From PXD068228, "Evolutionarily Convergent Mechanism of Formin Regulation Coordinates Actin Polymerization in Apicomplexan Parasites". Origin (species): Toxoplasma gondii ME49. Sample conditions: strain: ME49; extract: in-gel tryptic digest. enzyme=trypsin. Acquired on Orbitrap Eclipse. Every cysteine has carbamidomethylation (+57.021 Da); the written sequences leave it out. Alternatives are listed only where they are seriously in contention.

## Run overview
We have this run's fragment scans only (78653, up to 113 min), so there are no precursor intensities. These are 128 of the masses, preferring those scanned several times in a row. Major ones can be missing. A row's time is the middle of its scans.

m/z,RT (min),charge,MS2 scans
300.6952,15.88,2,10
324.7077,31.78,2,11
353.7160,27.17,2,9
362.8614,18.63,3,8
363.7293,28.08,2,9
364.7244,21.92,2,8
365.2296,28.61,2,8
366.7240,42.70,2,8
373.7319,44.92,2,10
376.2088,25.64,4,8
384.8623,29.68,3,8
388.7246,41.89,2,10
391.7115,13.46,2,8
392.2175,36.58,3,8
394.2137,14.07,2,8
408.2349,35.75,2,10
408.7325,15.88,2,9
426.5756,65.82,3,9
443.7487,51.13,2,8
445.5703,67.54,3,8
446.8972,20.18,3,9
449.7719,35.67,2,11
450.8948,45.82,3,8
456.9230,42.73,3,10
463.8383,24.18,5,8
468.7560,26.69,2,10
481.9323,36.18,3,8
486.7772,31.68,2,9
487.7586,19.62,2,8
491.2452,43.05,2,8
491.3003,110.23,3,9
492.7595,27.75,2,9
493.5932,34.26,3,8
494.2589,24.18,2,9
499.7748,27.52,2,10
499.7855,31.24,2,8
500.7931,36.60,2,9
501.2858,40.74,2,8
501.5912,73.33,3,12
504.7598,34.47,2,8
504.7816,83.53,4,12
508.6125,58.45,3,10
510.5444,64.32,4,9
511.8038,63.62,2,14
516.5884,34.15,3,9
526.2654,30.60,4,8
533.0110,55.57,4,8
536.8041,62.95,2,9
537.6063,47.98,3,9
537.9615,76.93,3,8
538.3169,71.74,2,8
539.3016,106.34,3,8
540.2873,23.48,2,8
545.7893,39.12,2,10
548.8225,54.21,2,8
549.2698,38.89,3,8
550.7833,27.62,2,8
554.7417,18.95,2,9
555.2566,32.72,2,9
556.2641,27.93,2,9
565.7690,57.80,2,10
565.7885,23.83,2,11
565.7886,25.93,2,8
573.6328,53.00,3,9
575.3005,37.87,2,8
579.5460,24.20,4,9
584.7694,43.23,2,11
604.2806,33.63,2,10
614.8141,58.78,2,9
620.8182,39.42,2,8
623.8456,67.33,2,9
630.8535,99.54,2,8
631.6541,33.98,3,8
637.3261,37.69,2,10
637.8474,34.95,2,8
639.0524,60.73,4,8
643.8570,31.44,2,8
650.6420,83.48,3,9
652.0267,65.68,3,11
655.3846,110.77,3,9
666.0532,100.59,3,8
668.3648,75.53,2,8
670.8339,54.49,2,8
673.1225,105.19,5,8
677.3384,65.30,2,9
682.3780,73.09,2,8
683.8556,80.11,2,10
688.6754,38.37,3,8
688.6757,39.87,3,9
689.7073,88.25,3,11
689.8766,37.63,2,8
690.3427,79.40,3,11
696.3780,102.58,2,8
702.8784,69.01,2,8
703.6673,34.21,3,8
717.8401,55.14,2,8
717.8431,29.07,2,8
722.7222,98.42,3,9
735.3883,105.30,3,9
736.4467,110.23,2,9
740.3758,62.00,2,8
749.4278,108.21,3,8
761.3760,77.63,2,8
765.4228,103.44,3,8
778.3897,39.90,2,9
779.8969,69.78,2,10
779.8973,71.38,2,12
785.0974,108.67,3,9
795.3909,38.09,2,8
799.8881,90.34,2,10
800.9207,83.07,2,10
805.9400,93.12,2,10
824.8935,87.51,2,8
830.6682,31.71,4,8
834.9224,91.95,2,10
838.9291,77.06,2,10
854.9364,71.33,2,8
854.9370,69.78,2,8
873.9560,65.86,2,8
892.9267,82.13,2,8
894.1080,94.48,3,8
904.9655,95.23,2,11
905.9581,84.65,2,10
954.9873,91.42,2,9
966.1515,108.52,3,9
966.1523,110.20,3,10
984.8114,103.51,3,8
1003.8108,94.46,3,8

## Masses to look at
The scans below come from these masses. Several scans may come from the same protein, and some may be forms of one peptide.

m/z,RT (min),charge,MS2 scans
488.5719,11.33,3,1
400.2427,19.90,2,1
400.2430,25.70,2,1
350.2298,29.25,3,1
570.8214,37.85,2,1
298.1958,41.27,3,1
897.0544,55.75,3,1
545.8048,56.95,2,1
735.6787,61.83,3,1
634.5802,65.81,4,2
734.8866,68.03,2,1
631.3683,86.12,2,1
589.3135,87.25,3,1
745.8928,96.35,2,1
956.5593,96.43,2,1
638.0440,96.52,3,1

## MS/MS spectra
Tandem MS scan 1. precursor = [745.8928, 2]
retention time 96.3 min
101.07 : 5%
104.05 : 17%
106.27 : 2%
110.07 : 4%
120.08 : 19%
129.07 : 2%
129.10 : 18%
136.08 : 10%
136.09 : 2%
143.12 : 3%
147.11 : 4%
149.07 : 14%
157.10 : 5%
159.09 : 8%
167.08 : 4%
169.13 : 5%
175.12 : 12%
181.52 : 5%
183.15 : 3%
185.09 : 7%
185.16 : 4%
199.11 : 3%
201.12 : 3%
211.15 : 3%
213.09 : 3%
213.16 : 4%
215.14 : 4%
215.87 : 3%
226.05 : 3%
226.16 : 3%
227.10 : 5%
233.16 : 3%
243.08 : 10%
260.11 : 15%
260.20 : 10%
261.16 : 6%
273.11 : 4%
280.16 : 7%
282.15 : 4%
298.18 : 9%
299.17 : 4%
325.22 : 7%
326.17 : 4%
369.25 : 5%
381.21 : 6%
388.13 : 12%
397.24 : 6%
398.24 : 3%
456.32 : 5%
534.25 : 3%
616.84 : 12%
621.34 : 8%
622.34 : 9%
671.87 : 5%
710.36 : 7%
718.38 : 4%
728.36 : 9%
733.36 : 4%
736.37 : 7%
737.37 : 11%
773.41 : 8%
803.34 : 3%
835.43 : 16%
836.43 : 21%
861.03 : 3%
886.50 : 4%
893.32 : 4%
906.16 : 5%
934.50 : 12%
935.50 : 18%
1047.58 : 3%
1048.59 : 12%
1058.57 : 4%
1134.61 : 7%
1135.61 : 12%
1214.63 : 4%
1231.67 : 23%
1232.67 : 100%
Interpretation: MQPSLVVDAFLDR 0.90
Source protein: HEAT repeat-containing protein 1 (TGME49_311030, A0A125YY44)
Fragment annotation: y1 at 175.12 | y5 at 621.34 | y6 at 736.37 | y7 at 835.43 | y8 at 934.50 | y9 at 1047.58 | y10 at 1134.61 | y11 at 1231.67 | b2 at 260.11 | y11-17 at 1214.63 | y12-17^2 at 671.87 | b2-17 at 243.08 | precursor-17^2 at 737.37 | int PSL-18 at 280.16 | int PSL at 298.18 | int PSLV at 397.24 | imm. Q at 101.07 | imm. M at 104.05 | imm. F at 120.08

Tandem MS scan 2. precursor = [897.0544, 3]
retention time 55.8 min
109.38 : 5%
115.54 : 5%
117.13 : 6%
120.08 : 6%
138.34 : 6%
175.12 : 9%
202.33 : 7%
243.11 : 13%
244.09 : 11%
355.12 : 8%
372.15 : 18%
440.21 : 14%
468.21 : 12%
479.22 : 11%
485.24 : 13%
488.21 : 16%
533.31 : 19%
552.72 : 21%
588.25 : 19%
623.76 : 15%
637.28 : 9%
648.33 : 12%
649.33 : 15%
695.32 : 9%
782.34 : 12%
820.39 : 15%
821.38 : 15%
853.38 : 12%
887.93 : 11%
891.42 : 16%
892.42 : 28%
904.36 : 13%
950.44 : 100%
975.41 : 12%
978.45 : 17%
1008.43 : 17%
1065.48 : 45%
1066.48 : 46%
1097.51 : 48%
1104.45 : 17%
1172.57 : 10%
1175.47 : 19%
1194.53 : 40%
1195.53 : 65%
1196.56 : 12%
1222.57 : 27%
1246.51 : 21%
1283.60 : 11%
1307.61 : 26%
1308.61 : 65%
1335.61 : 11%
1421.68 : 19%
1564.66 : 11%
Interpretation: REDEETSGAEAACSVFPASSCVSSR 0.99
Source protein: HEAT repeat-containing protein 1 (TGME49_311030, A0A125YY44)
Fragment annotation: y1 at 175.12 | y6 at 695.32 | y7 at 782.34 | y8 at 853.38 | y9 at 950.44 | y10 at 1097.51 | y11 at 1196.56 | y12 at 1283.60 | b8 at 904.36 | b9 at 975.41 | b9^2 at 488.21 | b10 at 1104.45 | b10^2 at 552.72 | b11 at 1175.47 | b11^2 at 588.25 | b12 at 1246.51 | b12^2 at 623.76 | b6-17^2 at 372.15 | imm. F at 120.08

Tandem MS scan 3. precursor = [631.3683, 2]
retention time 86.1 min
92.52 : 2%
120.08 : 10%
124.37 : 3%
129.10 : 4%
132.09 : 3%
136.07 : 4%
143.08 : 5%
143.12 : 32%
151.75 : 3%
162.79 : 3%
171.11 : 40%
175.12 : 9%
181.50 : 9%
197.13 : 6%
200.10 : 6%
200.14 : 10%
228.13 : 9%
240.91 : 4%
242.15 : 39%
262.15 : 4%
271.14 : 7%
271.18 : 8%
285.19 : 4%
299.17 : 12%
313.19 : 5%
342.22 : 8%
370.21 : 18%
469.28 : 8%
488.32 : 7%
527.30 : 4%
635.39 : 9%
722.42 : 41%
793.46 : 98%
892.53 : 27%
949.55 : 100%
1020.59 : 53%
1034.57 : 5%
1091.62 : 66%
Interpretation: AVAAGVASFLLSR 0.99
Source protein: HEAT repeat-containing protein 1 (TGME49_311030, A0A125YY44)
Fragment annotation: y1 at 175.12 | y2 at 262.15 | y4 at 488.32 | y5 at 635.39 | y6 at 722.42 | y7 at 793.46 | y8 at 892.53 | y9 at 949.55 | y10 at 1020.59 | y11 at 1091.62 | b2 at 171.11 | b3 at 242.15 | b4 at 313.19 | b5 at 370.21 | b6 at 469.28 | a2 at 143.12 | a5 at 342.22 | int AA at 143.08 | int AAG at 200.10 | int AGV at 228.13 | int VAAG at 299.17 | imm. F at 120.08

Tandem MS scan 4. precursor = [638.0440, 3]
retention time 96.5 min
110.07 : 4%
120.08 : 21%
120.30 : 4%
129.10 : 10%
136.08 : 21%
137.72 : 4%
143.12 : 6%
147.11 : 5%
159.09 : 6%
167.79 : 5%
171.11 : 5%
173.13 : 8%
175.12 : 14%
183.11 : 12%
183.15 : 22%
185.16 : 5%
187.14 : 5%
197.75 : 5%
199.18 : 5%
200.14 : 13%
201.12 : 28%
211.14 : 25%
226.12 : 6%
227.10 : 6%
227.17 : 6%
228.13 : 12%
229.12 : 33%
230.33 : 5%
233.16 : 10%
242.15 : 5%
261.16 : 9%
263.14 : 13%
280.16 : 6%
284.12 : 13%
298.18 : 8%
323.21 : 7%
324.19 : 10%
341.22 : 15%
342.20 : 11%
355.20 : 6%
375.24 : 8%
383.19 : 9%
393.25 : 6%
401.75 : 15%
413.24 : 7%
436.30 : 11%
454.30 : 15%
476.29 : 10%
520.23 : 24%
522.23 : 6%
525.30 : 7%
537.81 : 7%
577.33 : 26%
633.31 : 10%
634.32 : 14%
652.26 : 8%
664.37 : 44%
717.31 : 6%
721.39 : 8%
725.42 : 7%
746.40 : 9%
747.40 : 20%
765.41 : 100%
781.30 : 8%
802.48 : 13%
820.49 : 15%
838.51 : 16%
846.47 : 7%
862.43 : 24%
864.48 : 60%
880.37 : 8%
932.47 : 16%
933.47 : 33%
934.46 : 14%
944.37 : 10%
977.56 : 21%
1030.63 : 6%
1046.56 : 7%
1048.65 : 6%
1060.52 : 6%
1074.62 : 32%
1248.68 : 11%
Interpretation: QVLLPLSSPLVTSTTSLR 0.99
Source protein: HEAT repeat-containing protein 1 (TGME49_311030, A0A125YY44)
Fragment annotation: y1 at 175.12 | y3 at 375.24 | y4 at 476.29 | y5 at 577.33 | y6 at 664.37 | y7 at 765.41 | y8 at 864.48 | y9 at 977.56 | y10 at 1074.62 | y10^2 at 537.81 | y12 at 1248.68 | b2 at 228.13 | b3 at 341.22 | b4 at 454.30 | b8 at 838.51 | b10 at 1048.65 | y5-18^2 at 280.16 | y7-18 at 747.40 | y8-18 at 846.47 | y14-17^2 at 721.39 | b3-18 at 323.21 | b3-17 at 324.19 | b4-18 at 436.30 | b8-18 at 820.49 | b10-18 at 1030.63 | a2 at 200.14 | int LS-28 at 173.13 | int LS-18 at 183.11 | int LP-28 at 183.15 | int LL-28 at 199.18 | int LS at 201.12 | int LP at 211.14 | int LL at 227.17 | int PLS at 298.18

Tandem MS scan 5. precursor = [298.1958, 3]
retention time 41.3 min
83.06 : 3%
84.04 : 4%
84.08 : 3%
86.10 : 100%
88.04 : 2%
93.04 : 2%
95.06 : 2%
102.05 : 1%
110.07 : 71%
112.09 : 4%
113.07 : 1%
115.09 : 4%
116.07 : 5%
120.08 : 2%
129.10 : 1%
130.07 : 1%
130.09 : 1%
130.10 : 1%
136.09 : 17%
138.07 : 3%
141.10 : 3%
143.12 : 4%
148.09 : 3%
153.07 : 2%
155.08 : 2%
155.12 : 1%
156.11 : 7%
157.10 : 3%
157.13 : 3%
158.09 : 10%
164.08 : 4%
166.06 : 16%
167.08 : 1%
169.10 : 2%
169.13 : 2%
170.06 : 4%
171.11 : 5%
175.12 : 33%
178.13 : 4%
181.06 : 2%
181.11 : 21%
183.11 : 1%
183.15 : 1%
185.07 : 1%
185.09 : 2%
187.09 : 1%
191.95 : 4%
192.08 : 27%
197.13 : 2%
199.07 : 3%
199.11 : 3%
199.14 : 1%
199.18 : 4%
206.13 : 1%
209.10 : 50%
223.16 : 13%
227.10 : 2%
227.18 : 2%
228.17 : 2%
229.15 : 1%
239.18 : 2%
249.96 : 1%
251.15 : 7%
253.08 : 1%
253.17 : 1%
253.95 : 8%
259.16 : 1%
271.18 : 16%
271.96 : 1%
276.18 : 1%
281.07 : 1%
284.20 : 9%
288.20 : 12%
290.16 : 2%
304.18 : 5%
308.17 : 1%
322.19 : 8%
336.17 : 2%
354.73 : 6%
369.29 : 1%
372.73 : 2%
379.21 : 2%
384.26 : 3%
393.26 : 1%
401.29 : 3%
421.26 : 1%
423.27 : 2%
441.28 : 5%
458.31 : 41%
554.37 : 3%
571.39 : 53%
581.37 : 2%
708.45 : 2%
Interpretation: LAHLGLLR 0.99
Source protein: HEAT repeat-containing protein 1 (TGME49_311030, A0A125YY44)
Fragment annotation: y1 at 175.12 | y2 at 288.20 | y3 at 401.29 | y4 at 458.31 | y5 at 571.39 | y6 at 708.45 | y6^2 at 354.73 | b3 at 322.19 | y1-17 at 158.09 | y2-17 at 271.18 | y3-17 at 384.26 | y4-17 at 441.28 | y5-17 at 554.37 | b3-18 at 304.18 | a2 at 157.13 | int LG-28 at 143.12 | int LG at 171.11 | int AH-28 at 181.11 | int LL-28 at 199.18 | int AH at 209.10 | int HL-28 at 223.16 | int LL at 227.18 | int HL at 251.15 | int LGL at 284.20 | int HLG at 308.17 | int AHLG at 379.21 | int HLGL at 421.26 | imm. L/I at 86.10 | imm. H at 110.07 | imm. R-17 at 112.09

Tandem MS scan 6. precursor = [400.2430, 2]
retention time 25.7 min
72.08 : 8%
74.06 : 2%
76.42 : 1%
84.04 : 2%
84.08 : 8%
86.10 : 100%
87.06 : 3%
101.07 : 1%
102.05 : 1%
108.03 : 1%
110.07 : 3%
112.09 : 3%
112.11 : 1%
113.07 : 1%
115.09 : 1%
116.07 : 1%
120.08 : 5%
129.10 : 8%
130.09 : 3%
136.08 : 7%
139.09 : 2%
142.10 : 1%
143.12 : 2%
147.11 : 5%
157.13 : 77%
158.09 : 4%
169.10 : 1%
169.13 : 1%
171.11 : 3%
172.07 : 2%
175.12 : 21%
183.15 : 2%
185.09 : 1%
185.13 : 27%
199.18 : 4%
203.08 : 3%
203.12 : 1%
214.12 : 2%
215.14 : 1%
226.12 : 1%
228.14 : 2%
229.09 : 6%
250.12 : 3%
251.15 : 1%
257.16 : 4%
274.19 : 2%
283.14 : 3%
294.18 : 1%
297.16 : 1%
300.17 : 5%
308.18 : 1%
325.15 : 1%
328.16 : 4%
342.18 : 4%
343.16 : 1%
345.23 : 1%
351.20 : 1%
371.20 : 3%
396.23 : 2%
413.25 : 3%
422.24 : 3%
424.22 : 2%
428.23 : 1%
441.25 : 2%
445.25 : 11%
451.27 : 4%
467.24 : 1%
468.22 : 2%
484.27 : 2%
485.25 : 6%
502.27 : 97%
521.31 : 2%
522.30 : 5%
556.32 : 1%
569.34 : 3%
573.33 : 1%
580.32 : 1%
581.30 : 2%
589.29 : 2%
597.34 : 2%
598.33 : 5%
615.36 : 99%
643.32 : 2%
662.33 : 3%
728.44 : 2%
Interpretation: ALLAQAGR 0.80
Source protein: HEAT repeat-containing protein 1 (TGME49_311030, A0A125YY44), if the peptide is right
Fragment annotation: y1 at 175.12 | y5 at 502.27 | y6 at 615.36 | y6^2 at 308.18 | y7 at 728.44 | b2 at 185.13 | y1-17 at 158.09 | y5-17 at 485.25 | y6-17 at 598.33 | a2 at 157.13 | int AQAG at 328.16 | imm. Q-17 at 84.04 | imm. L/I at 86.10 | imm. Q at 101.07 | imm. R-17 at 112.09

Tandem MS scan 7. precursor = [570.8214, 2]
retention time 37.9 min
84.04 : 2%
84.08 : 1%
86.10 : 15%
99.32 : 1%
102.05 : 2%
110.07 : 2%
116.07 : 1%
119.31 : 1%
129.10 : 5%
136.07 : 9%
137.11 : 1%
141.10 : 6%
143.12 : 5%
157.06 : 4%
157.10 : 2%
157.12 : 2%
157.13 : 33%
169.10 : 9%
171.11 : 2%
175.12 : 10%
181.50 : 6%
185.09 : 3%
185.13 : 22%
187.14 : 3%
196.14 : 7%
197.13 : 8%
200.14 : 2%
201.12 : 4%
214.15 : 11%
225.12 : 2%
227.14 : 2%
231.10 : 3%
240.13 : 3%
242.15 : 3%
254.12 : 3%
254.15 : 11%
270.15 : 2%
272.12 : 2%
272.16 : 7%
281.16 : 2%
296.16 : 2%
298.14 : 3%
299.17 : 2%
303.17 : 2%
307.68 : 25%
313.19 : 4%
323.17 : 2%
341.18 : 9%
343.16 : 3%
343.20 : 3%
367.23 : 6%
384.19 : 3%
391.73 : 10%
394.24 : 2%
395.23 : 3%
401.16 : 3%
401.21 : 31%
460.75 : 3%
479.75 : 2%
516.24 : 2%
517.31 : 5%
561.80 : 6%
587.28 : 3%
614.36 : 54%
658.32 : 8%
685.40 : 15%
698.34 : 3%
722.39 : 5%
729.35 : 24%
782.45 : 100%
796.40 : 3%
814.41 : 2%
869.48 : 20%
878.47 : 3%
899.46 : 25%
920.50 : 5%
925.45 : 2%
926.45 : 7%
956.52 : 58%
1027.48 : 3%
Interpretation: ALSSPAPAASLR 0.99
Source protein: HEAT repeat-containing protein 1 (TGME49_311030, A0A125YY44)
Fragment annotation: y1 at 175.12 | y5 at 517.31 | y6 at 614.36 | y6^2 at 307.68 | y7 at 685.40 | y7^2 at 343.20 | y8 at 782.45 | y8^2 at 391.73 | y9 at 869.48 | y10 at 956.52 | b2 at 185.13 | b3 at 272.16 | y6-17^2 at 299.17 | b3-18 at 254.15 | b4-18 at 341.18 | a2 at 157.13 | int PA-28 at 141.10 | int SP-28 at 157.10 | int PA at 169.10 | int SP at 185.09 | int LS at 201.12 | int APA at 240.13 | int SSP at 272.12 | int SSPA at 343.16 | imm. L/I at 86.10
Probable co-eluting peptide: QIGIAAADPER/2 at m/z 570.80, with b2 at 242.15 | y3 at 401.21 | y4 at 516.24 | y6 at 658.32 | y7 at 729.35 | y9 at 899.46

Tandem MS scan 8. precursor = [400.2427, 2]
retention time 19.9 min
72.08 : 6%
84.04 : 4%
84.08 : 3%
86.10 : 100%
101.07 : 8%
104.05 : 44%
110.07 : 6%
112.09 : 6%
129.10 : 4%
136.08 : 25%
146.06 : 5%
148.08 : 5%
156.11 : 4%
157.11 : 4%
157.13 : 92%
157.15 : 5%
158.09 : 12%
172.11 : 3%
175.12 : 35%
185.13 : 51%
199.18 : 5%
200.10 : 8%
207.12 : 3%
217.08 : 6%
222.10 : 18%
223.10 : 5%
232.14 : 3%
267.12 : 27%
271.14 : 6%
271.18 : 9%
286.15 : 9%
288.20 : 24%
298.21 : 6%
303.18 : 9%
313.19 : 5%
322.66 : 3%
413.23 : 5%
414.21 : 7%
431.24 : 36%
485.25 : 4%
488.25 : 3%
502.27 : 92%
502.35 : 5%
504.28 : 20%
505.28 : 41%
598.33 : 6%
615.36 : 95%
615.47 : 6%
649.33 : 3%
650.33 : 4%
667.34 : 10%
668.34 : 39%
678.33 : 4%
Interpretation: ALLAQAGR 0.99
Source protein: HEAT repeat-containing protein 1 (TGME49_311030, A0A125YY44)
Fragment annotation: y1 at 175.12 | y2 at 232.14 | y3 at 303.18 | y4 at 431.24 | y5 at 502.27 | y6 at 615.36 | b2 at 185.13 | b3 at 298.21 | y1-18 at 157.11 | y1-17 at 158.09 | y3-17 at 286.15 | y4-18 at 413.23 | y4-17 at 414.21 | y5-17 at 485.25 | y6-17 at 598.33 | a2 at 157.13 | int AQ-28 at 172.11 | int AQ at 200.10 | int AQA at 271.14 | int LAQ at 313.19 | imm. Q-17 at 84.04 | imm. L/I at 86.10 | imm. Q at 101.07 | imm. R-17 at 112.09

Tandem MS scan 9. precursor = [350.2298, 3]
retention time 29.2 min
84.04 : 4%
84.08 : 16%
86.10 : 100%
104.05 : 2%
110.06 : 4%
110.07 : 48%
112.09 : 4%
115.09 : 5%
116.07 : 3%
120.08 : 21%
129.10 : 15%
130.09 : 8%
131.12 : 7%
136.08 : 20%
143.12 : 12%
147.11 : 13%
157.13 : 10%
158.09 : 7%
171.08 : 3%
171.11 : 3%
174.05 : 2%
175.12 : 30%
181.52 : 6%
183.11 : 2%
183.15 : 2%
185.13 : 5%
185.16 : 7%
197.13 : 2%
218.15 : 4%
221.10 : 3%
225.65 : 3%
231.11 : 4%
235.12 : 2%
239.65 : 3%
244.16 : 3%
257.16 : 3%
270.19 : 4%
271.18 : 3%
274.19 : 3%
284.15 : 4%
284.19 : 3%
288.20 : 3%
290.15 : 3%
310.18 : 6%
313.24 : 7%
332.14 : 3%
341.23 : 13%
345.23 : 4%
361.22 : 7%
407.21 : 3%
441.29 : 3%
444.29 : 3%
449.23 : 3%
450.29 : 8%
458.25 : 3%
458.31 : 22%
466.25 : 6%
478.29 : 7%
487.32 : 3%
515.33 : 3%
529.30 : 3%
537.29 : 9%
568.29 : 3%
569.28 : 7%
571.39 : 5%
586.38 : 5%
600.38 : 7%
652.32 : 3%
Compared with scan 5, the neutral mass is about 156.10 Da heavier. Recurring here: scan 5's y1, y2, y4 and y5. Moved by the same mass: that scan's b3 to 478.29 (b4 here).
Interpretation: RLAHLGLLR 0.98
Source protein: HEAT repeat-containing protein 1 (TGME49_311030, A0A125YY44)
Fragment annotation: y1 at 175.12 | y2 at 288.20 | y4 at 458.31 | y5 at 571.39 | b3 at 341.23 | b4 at 478.29 | b4^2 at 239.65 | y1-17 at 158.09 | y2-17 at 271.18 | y4-17 at 441.29 | a3 at 313.24 | a4 at 450.29 | int LG-28 at 143.12 | int LA-28 at 157.13 | int LG at 171.11 | int LA at 185.13 | imm. L/I at 86.10 | imm. H at 110.07 | imm. R-17 at 112.09

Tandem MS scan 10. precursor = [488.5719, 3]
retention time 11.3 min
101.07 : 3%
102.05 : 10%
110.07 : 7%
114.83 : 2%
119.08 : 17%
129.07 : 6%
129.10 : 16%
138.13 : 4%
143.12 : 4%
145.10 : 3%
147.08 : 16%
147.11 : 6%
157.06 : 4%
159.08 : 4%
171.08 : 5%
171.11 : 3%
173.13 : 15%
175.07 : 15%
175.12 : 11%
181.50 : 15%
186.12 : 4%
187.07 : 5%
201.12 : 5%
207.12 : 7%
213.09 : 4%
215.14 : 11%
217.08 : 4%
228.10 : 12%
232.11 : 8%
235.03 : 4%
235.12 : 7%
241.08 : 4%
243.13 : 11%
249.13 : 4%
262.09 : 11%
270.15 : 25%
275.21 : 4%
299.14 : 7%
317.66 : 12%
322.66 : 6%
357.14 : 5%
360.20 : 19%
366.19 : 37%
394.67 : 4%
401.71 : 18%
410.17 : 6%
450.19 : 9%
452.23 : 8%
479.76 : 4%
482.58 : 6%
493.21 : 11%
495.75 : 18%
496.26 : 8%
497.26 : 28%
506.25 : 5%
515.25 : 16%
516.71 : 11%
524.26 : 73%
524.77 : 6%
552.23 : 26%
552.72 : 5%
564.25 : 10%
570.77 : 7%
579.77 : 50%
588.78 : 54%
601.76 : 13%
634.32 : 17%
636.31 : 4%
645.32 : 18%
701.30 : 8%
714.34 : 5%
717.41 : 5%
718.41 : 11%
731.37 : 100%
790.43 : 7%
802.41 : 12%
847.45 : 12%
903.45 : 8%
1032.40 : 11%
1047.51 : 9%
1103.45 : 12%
Interpretation: SSLEGSTAPHHGQR 0.99
Source protein: HEAT repeat-containing protein 1 (TGME49_311030, A0A125YY44)
Fragment annotation: y1 at 175.12 | y3 at 360.20 | y4 at 497.26 | y4^2 at 249.13 | y5 at 634.32 | y5^2 at 317.66 | y6 at 731.37 | y6^2 at 366.19 | y7 at 802.41 | y7^2 at 401.71 | y8 at 903.45 | y8^2 at 452.23 | y9^2 at 495.75 | y10 at 1047.51 | y10^2 at 524.26 | y11^2 at 588.78 | y12^2 at 645.32 | b2 at 175.07 | y6-17 at 714.34 | y10-18^2 at 515.25 | y11-18^2 at 579.77 | y12-18^2 at 636.31 | b2-18 at 157.06 | b3-18 at 270.15 | a2 at 147.08 | int EG-28 at 159.08 | int SL-28 at 173.13 | int EG at 187.07 | int SL at 201.12 | int PH-28 at 207.12 | int LE-28 at 215.14 | int PH at 235.12 | int LE at 243.13 | imm. Q at 101.07 | imm. E at 102.05 | imm. H at 110.07

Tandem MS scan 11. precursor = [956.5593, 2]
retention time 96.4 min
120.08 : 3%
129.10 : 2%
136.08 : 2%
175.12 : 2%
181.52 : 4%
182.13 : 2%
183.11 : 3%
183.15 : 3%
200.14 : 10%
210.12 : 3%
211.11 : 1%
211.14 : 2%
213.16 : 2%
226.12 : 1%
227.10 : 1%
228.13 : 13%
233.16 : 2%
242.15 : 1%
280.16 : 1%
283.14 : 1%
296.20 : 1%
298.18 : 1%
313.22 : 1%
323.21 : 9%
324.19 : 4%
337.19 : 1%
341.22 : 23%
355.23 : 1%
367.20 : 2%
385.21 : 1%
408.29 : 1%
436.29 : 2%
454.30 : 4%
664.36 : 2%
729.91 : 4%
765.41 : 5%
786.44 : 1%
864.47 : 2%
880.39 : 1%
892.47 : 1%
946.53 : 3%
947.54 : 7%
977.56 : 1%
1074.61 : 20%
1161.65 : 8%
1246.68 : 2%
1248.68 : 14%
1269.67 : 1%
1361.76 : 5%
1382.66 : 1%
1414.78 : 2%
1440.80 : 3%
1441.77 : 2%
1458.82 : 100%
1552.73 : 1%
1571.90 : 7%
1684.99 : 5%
Same neutral mass as scan 4, in a different charge state and at about the same time. Shared peaks include scan 4's b4, y1, y6, y7, y8, y9, y10 and y12.
Interpretation: QVLLPLSSPLVTSTTSLR 0.99
Source protein: HEAT repeat-containing protein 1 (TGME49_311030, A0A125YY44)
Fragment annotation: y1 at 175.12 | y6 at 664.36 | y7 at 765.41 | y8 at 864.47 | y9 at 977.56 | y10 at 1074.61 | y11 at 1161.65 | y12 at 1248.68 | y13 at 1361.76 | y14 at 1458.82 | y14^2 at 729.91 | y15 at 1571.90 | y16 at 1684.99 | b2 at 228.13 | b3 at 341.22 | b4 at 454.30 | y14-18 at 1440.80 | y14-17 at 1441.77 | b2-18 at 210.12 | b2-17 at 211.11 | b3-18 at 323.21 | b3-17 at 324.19 | b4-18 at 436.29 | a2 at 200.14 | a3 at 313.22 | precursor-18^2 at 947.54 | int LP-28 at 183.15 | int LP at 211.14 | int VL at 213.16 | int PLS-18 at 280.16 | int PLS at 298.18 | int PLSS at 385.21

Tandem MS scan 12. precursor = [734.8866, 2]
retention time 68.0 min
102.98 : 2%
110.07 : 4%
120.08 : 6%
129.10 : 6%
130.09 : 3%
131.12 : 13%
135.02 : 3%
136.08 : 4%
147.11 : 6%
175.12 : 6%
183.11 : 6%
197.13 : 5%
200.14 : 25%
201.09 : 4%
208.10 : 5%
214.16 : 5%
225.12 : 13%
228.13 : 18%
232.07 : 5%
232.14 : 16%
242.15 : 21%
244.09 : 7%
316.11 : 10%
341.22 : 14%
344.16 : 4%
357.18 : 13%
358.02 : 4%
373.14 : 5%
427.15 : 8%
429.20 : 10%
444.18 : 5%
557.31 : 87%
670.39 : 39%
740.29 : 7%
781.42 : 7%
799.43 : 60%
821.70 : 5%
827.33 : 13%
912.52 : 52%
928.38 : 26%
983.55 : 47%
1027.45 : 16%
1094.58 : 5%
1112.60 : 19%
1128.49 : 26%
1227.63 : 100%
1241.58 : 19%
Interpretation: LQDEALEIPVEGR 0.99
Source protein: HEAT repeat-containing protein 1 (TGME49_311030, A0A125YY44)
Fragment annotation: y1 at 175.12 | y2 at 232.14 | y5 at 557.31 | y6 at 670.39 | y7 at 799.43 | y8 at 912.52 | y9 at 983.55 | y10 at 1112.60 | y11 at 1227.63 | b2 at 242.15 | b3 at 357.18 | y3-17 at 344.16 | y7-18 at 781.42 | y10-18 at 1094.58 | b2-17 at 225.12 | a2 at 214.16 | int PV at 197.13 | int EA at 201.09 | int QD at 244.09 | int DEA at 316.11 | int QDE at 373.14 | int DEAL at 429.20 | int QDEA at 444.18

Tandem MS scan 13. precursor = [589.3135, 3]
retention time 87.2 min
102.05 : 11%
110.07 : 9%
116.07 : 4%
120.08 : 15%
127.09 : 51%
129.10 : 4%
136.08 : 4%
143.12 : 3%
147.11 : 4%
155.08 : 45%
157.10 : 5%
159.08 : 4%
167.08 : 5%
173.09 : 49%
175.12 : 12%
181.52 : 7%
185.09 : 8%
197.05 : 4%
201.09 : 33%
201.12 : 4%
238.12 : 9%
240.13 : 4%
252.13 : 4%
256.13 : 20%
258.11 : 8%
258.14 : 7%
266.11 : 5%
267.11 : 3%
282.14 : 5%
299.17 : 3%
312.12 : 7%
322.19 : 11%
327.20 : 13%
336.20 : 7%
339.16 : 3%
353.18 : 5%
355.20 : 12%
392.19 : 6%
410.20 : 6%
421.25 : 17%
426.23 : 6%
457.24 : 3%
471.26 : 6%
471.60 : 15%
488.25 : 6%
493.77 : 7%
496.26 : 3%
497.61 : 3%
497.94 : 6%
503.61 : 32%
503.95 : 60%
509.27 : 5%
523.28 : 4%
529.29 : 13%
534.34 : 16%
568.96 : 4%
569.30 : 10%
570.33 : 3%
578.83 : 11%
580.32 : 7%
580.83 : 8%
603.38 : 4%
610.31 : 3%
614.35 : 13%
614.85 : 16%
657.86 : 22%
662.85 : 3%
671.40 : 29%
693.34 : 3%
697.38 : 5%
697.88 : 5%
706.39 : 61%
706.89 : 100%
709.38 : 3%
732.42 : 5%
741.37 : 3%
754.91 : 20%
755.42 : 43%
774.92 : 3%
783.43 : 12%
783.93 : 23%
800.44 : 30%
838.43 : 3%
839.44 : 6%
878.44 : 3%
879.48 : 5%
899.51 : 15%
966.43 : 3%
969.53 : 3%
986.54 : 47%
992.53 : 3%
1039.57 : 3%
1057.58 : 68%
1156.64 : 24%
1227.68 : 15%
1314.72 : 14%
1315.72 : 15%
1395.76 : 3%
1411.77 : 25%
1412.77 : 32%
Interpretation: AEGPPSAVASVEHLVFR 0.99
Source protein: HEAT repeat-containing protein 1 (TGME49_311030, A0A125YY44)
Fragment annotation: y1 at 175.12 | y2 at 322.19 | y3 at 421.25 | y4 at 534.34 | y5 at 671.40 | y5^2 at 336.20 | y6 at 800.44 | y7 at 899.51 | y8 at 986.54 | y8^2 at 493.77 | y9 at 1057.58 | y9^2 at 529.29 | y10 at 1156.64 | y10^2 at 578.83 | y11 at 1227.68 | y11^2 at 614.35 | y12 at 1314.72 | y12^2 at 657.86 | y13 at 1411.77 | y13^2 at 706.39 | y14^2 at 754.91 | y14^3 at 503.61 | y15^2 at 783.43 | b2 at 201.09 | b3 at 258.11 | y9-18 at 1039.57 | y13-18^2 at 697.38 | a2 at 173.09 | int GP-28 at 127.09 | int GP at 155.08 | int PS-28 at 157.10 | int SA at 159.08 | int PS-18 at 167.08 | int PS at 185.09 | int PSA-18 at 238.12 | int SAV-18 at 240.13 | int GPP at 252.13 | int PSA at 256.13 | int SAV at 258.14 | int EH at 267.11 | int PPS at 282.14 | int GPPS at 339.16 | int PPSA at 353.18 | int PSAV at 355.20 | int PSAVA at 426.23 | int PPSAVA at 523.28 | imm. E at 102.05 | imm. H at 110.07 | imm. F at 120.08 | y11^2 M+1 at 614.85 | y13-18^2 M+1 at 697.88 | y13^2 M+1 at 706.89 | y12 M+1 at 1315.72 | y13 M+1 at 1412.77

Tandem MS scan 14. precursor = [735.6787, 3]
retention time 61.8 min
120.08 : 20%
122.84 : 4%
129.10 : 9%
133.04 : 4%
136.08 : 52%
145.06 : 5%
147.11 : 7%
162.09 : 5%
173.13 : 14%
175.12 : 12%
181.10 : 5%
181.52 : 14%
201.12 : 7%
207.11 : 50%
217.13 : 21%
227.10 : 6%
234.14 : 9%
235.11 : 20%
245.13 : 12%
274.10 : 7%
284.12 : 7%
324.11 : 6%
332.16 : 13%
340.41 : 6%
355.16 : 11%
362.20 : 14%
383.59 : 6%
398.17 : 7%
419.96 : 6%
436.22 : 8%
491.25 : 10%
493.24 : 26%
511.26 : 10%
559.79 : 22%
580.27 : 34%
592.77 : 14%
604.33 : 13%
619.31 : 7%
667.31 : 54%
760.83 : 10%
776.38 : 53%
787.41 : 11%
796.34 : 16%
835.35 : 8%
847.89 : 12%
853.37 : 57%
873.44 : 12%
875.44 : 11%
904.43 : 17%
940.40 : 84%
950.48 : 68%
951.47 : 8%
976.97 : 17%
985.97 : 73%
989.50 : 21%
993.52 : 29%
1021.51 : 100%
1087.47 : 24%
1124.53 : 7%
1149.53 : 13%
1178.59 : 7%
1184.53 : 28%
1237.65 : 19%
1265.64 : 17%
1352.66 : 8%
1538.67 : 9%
Interpretation: SFYLRPGEAPFSGESSGSSSR 0.99
Source protein: HEAT repeat-containing protein 1 (TGME49_311030, A0A125YY44)
Fragment annotation: y1 at 175.12 | y4 at 436.22 | y5 at 493.24 | y6 at 580.27 | y7 at 667.31 | y8 at 796.34 | y9 at 853.37 | y10 at 940.40 | y11 at 1087.47 | y12 at 1184.53 | y12^2 at 592.77 | y16 at 1538.67 | y17^2 at 847.89 | y18^2 at 904.43 | y19^2 at 985.97 | b2 at 235.11 | b3 at 398.17 | b4 at 511.26 | b8 at 950.48 | b9 at 1021.51 | b10^2 at 559.79 | b11 at 1265.64 | b12 at 1352.66 | y2-17 at 245.13 | y3-17 at 332.16 | y9-18 at 835.35 | y16-18^2 at 760.83 | y19-18^2 at 976.97 | a2 at 207.11 | a9 at 993.52 | int SG at 145.06 | int SGE at 274.10 | imm. F at 120.08 | imm. Y at 136.08

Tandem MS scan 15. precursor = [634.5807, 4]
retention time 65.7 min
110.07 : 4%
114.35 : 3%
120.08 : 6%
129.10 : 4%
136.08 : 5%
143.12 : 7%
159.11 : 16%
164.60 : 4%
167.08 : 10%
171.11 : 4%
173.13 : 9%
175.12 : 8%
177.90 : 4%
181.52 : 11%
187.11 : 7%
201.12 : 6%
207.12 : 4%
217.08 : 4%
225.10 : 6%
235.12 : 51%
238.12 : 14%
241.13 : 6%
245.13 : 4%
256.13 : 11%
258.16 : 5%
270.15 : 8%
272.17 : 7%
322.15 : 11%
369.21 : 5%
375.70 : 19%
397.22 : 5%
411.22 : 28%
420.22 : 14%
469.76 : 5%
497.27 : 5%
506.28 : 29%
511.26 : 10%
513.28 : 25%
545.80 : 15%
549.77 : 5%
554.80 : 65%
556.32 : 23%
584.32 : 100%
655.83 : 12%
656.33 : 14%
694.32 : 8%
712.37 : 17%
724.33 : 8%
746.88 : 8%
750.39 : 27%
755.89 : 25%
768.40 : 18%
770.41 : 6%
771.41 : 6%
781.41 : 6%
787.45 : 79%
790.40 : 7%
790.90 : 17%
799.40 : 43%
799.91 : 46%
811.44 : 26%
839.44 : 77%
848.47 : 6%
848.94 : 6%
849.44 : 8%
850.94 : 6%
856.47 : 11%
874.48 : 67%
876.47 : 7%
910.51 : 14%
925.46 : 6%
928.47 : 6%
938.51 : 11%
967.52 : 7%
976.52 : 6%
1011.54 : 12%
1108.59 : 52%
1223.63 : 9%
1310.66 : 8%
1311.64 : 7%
Interpretation: TRPSAAPSAVSSLSDPHSPALSFPR 0.99
Source protein: HEAT repeat-containing protein 1 (TGME49_311030, A0A125YY44)
Fragment annotation: y1 at 175.12 | y2 at 272.17 | y4 at 506.28 | y7 at 787.45 | y8 at 874.48 | y9 at 1011.54 | y10 at 1108.59 | y10^2 at 554.80 | y12 at 1310.66 | y12^2 at 655.83 | y13^2 at 712.37 | y14^2 at 755.89 | y15^2 at 799.40 | y16^2 at 848.94 | b2 at 258.16 | b5 at 513.28 | b6 at 584.32 | b8 at 768.40 | b9 at 839.44 | b9^2 at 420.22 | b10 at 938.51 | b10^2 at 469.76 | y4-17^2 at 245.13 | y7-17 at 770.41 | y8-18 at 856.47 | y9-18^2 at 497.27 | y10-18^2 at 545.80 | y14-18^2 at 746.88 | y15-18^2 at 790.40 | b2-17 at 241.13 | b8-18 at 750.39 | b8-18^2 at 375.70 | b9-18^2 at 411.22 | a6 at 556.32 | a9 at 811.44 | a10 at 910.51 | int AV-28 at 143.12 | int VS-28 at 159.11 | int AV at 171.11 | int SL-28 at 173.13 | int VS at 187.11 | int SL at 201.12 | int PH-28 at 207.12 | int HS at 225.10 | int PH at 235.12 | int PSA-18 at 238.12 | int PSA at 256.13 | int PHS at 322.15 | int SPAL at 369.21 | imm. H at 110.07 | imm. F at 120.08 | y12^2 M+1 at 656.33 | y15^2 M+1 at 799.91 | y16^2 M+1 at 849.44

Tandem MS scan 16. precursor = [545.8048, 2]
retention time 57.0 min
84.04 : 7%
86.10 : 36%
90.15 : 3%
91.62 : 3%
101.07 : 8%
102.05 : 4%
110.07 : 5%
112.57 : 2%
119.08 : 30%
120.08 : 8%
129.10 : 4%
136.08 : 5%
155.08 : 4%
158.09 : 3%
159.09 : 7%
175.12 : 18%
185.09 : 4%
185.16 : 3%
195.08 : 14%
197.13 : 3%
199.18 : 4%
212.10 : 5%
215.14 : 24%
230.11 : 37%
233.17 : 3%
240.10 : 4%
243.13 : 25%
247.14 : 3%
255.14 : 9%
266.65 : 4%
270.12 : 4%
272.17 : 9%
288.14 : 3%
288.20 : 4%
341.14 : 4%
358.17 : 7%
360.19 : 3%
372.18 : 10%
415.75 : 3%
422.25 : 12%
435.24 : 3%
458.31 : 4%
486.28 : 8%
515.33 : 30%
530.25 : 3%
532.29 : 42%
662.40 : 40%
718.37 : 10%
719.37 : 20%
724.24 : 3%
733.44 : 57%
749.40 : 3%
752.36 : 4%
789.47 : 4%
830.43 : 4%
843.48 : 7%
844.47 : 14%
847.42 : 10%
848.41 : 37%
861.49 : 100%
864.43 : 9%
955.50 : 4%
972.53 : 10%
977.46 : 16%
Interpretation: TQQAFGGLLR 0.99
Source protein: HEAT repeat-containing protein 1 (TGME49_311030, A0A125YY44)
Fragment annotation: y1 at 175.12 | y2 at 288.20 | y4 at 458.31 | y5 at 515.33 | y6 at 662.40 | y7 at 733.44 | y8 at 861.49 | b2 at 230.11 | b3 at 358.17 | y1-17 at 158.09 | y8-17 at 844.47 | y9-17 at 972.53 | b2-18 at 212.10 | b3-17 at 341.14 | imm. Q-17 at 84.04 | imm. L/I at 86.10 | imm. Q at 101.07 | imm. F at 120.08

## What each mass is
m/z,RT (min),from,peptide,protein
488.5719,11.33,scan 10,SSLEGSTAPHHGQR,HEAT repeat-containing protein 1 (A0A125YY44)
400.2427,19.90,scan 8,ALLAQAGR,HEAT repeat-containing protein 1 (A0A125YY44)
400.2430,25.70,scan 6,ALLAQAGR (uncertain),"HEAT repeat-containing protein 1 (A0A125YY44), if the peptide is right"
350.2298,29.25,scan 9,RLAHLGLLR,HEAT repeat-containing protein 1 (A0A125YY44)
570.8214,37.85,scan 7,ALSSPAPAASLR,HEAT repeat-containing protein 1 (A0A125YY44)
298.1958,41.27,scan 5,LAHLGLLR,HEAT repeat-containing protein 1 (A0A125YY44)
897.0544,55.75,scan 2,REDEETSGAEAACSVFPASSCVSSR,HEAT repeat-containing protein 1 (A0A125YY44)
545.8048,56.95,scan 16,TQQAFGGLLR,HEAT repeat-containing protein 1 (A0A125YY44)
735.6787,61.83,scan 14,SFYLRPGEAPFSGESSGSSSR,HEAT repeat-containing protein 1 (A0A125YY44)
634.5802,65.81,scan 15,TRPSAAPSAVSSLSDPHSPALSFPR,HEAT repeat-containing protein 1 (A0A125YY44)
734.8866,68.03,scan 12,LQDEALEIPVEGR,HEAT repeat-containing protein 1 (A0A125YY44)
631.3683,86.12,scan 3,AVAAGVASFLLSR,HEAT repeat-containing protein 1 (A0A125YY44)
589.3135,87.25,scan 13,AEGPPSAVASVEHLVFR,HEAT repeat-containing protein 1 (A0A125YY44)
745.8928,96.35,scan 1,MQPSLVVDAFLDR,HEAT repeat-containing protein 1 (A0A125YY44)
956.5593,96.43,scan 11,QVLLPLSSPLVTSTTSLR,HEAT repeat-containing protein 1 (A0A125YY44)
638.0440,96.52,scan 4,QVLLPLSSPLVTSTTSLR,HEAT repeat-containing protein 1 (A0A125YY44)

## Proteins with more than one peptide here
- Scans 1, 2, 3, 4, 5, 7, 8, 9, 10, 11, 12, 13, 14, 15 and 16: 14 peptides of HEAT repeat-containing protein 1 (TGME49_311030, A0A125YY44). These scans cover residues 910-927, 929-941, 1026-1050, 1058-1070, 1217-1241, 1271-1278, 1390-1398, 1463-1479, 1506-1515, 1662-1694, 1750-1762 and 1832-1845 of its 3738 residues. Scan 6 may belong here too.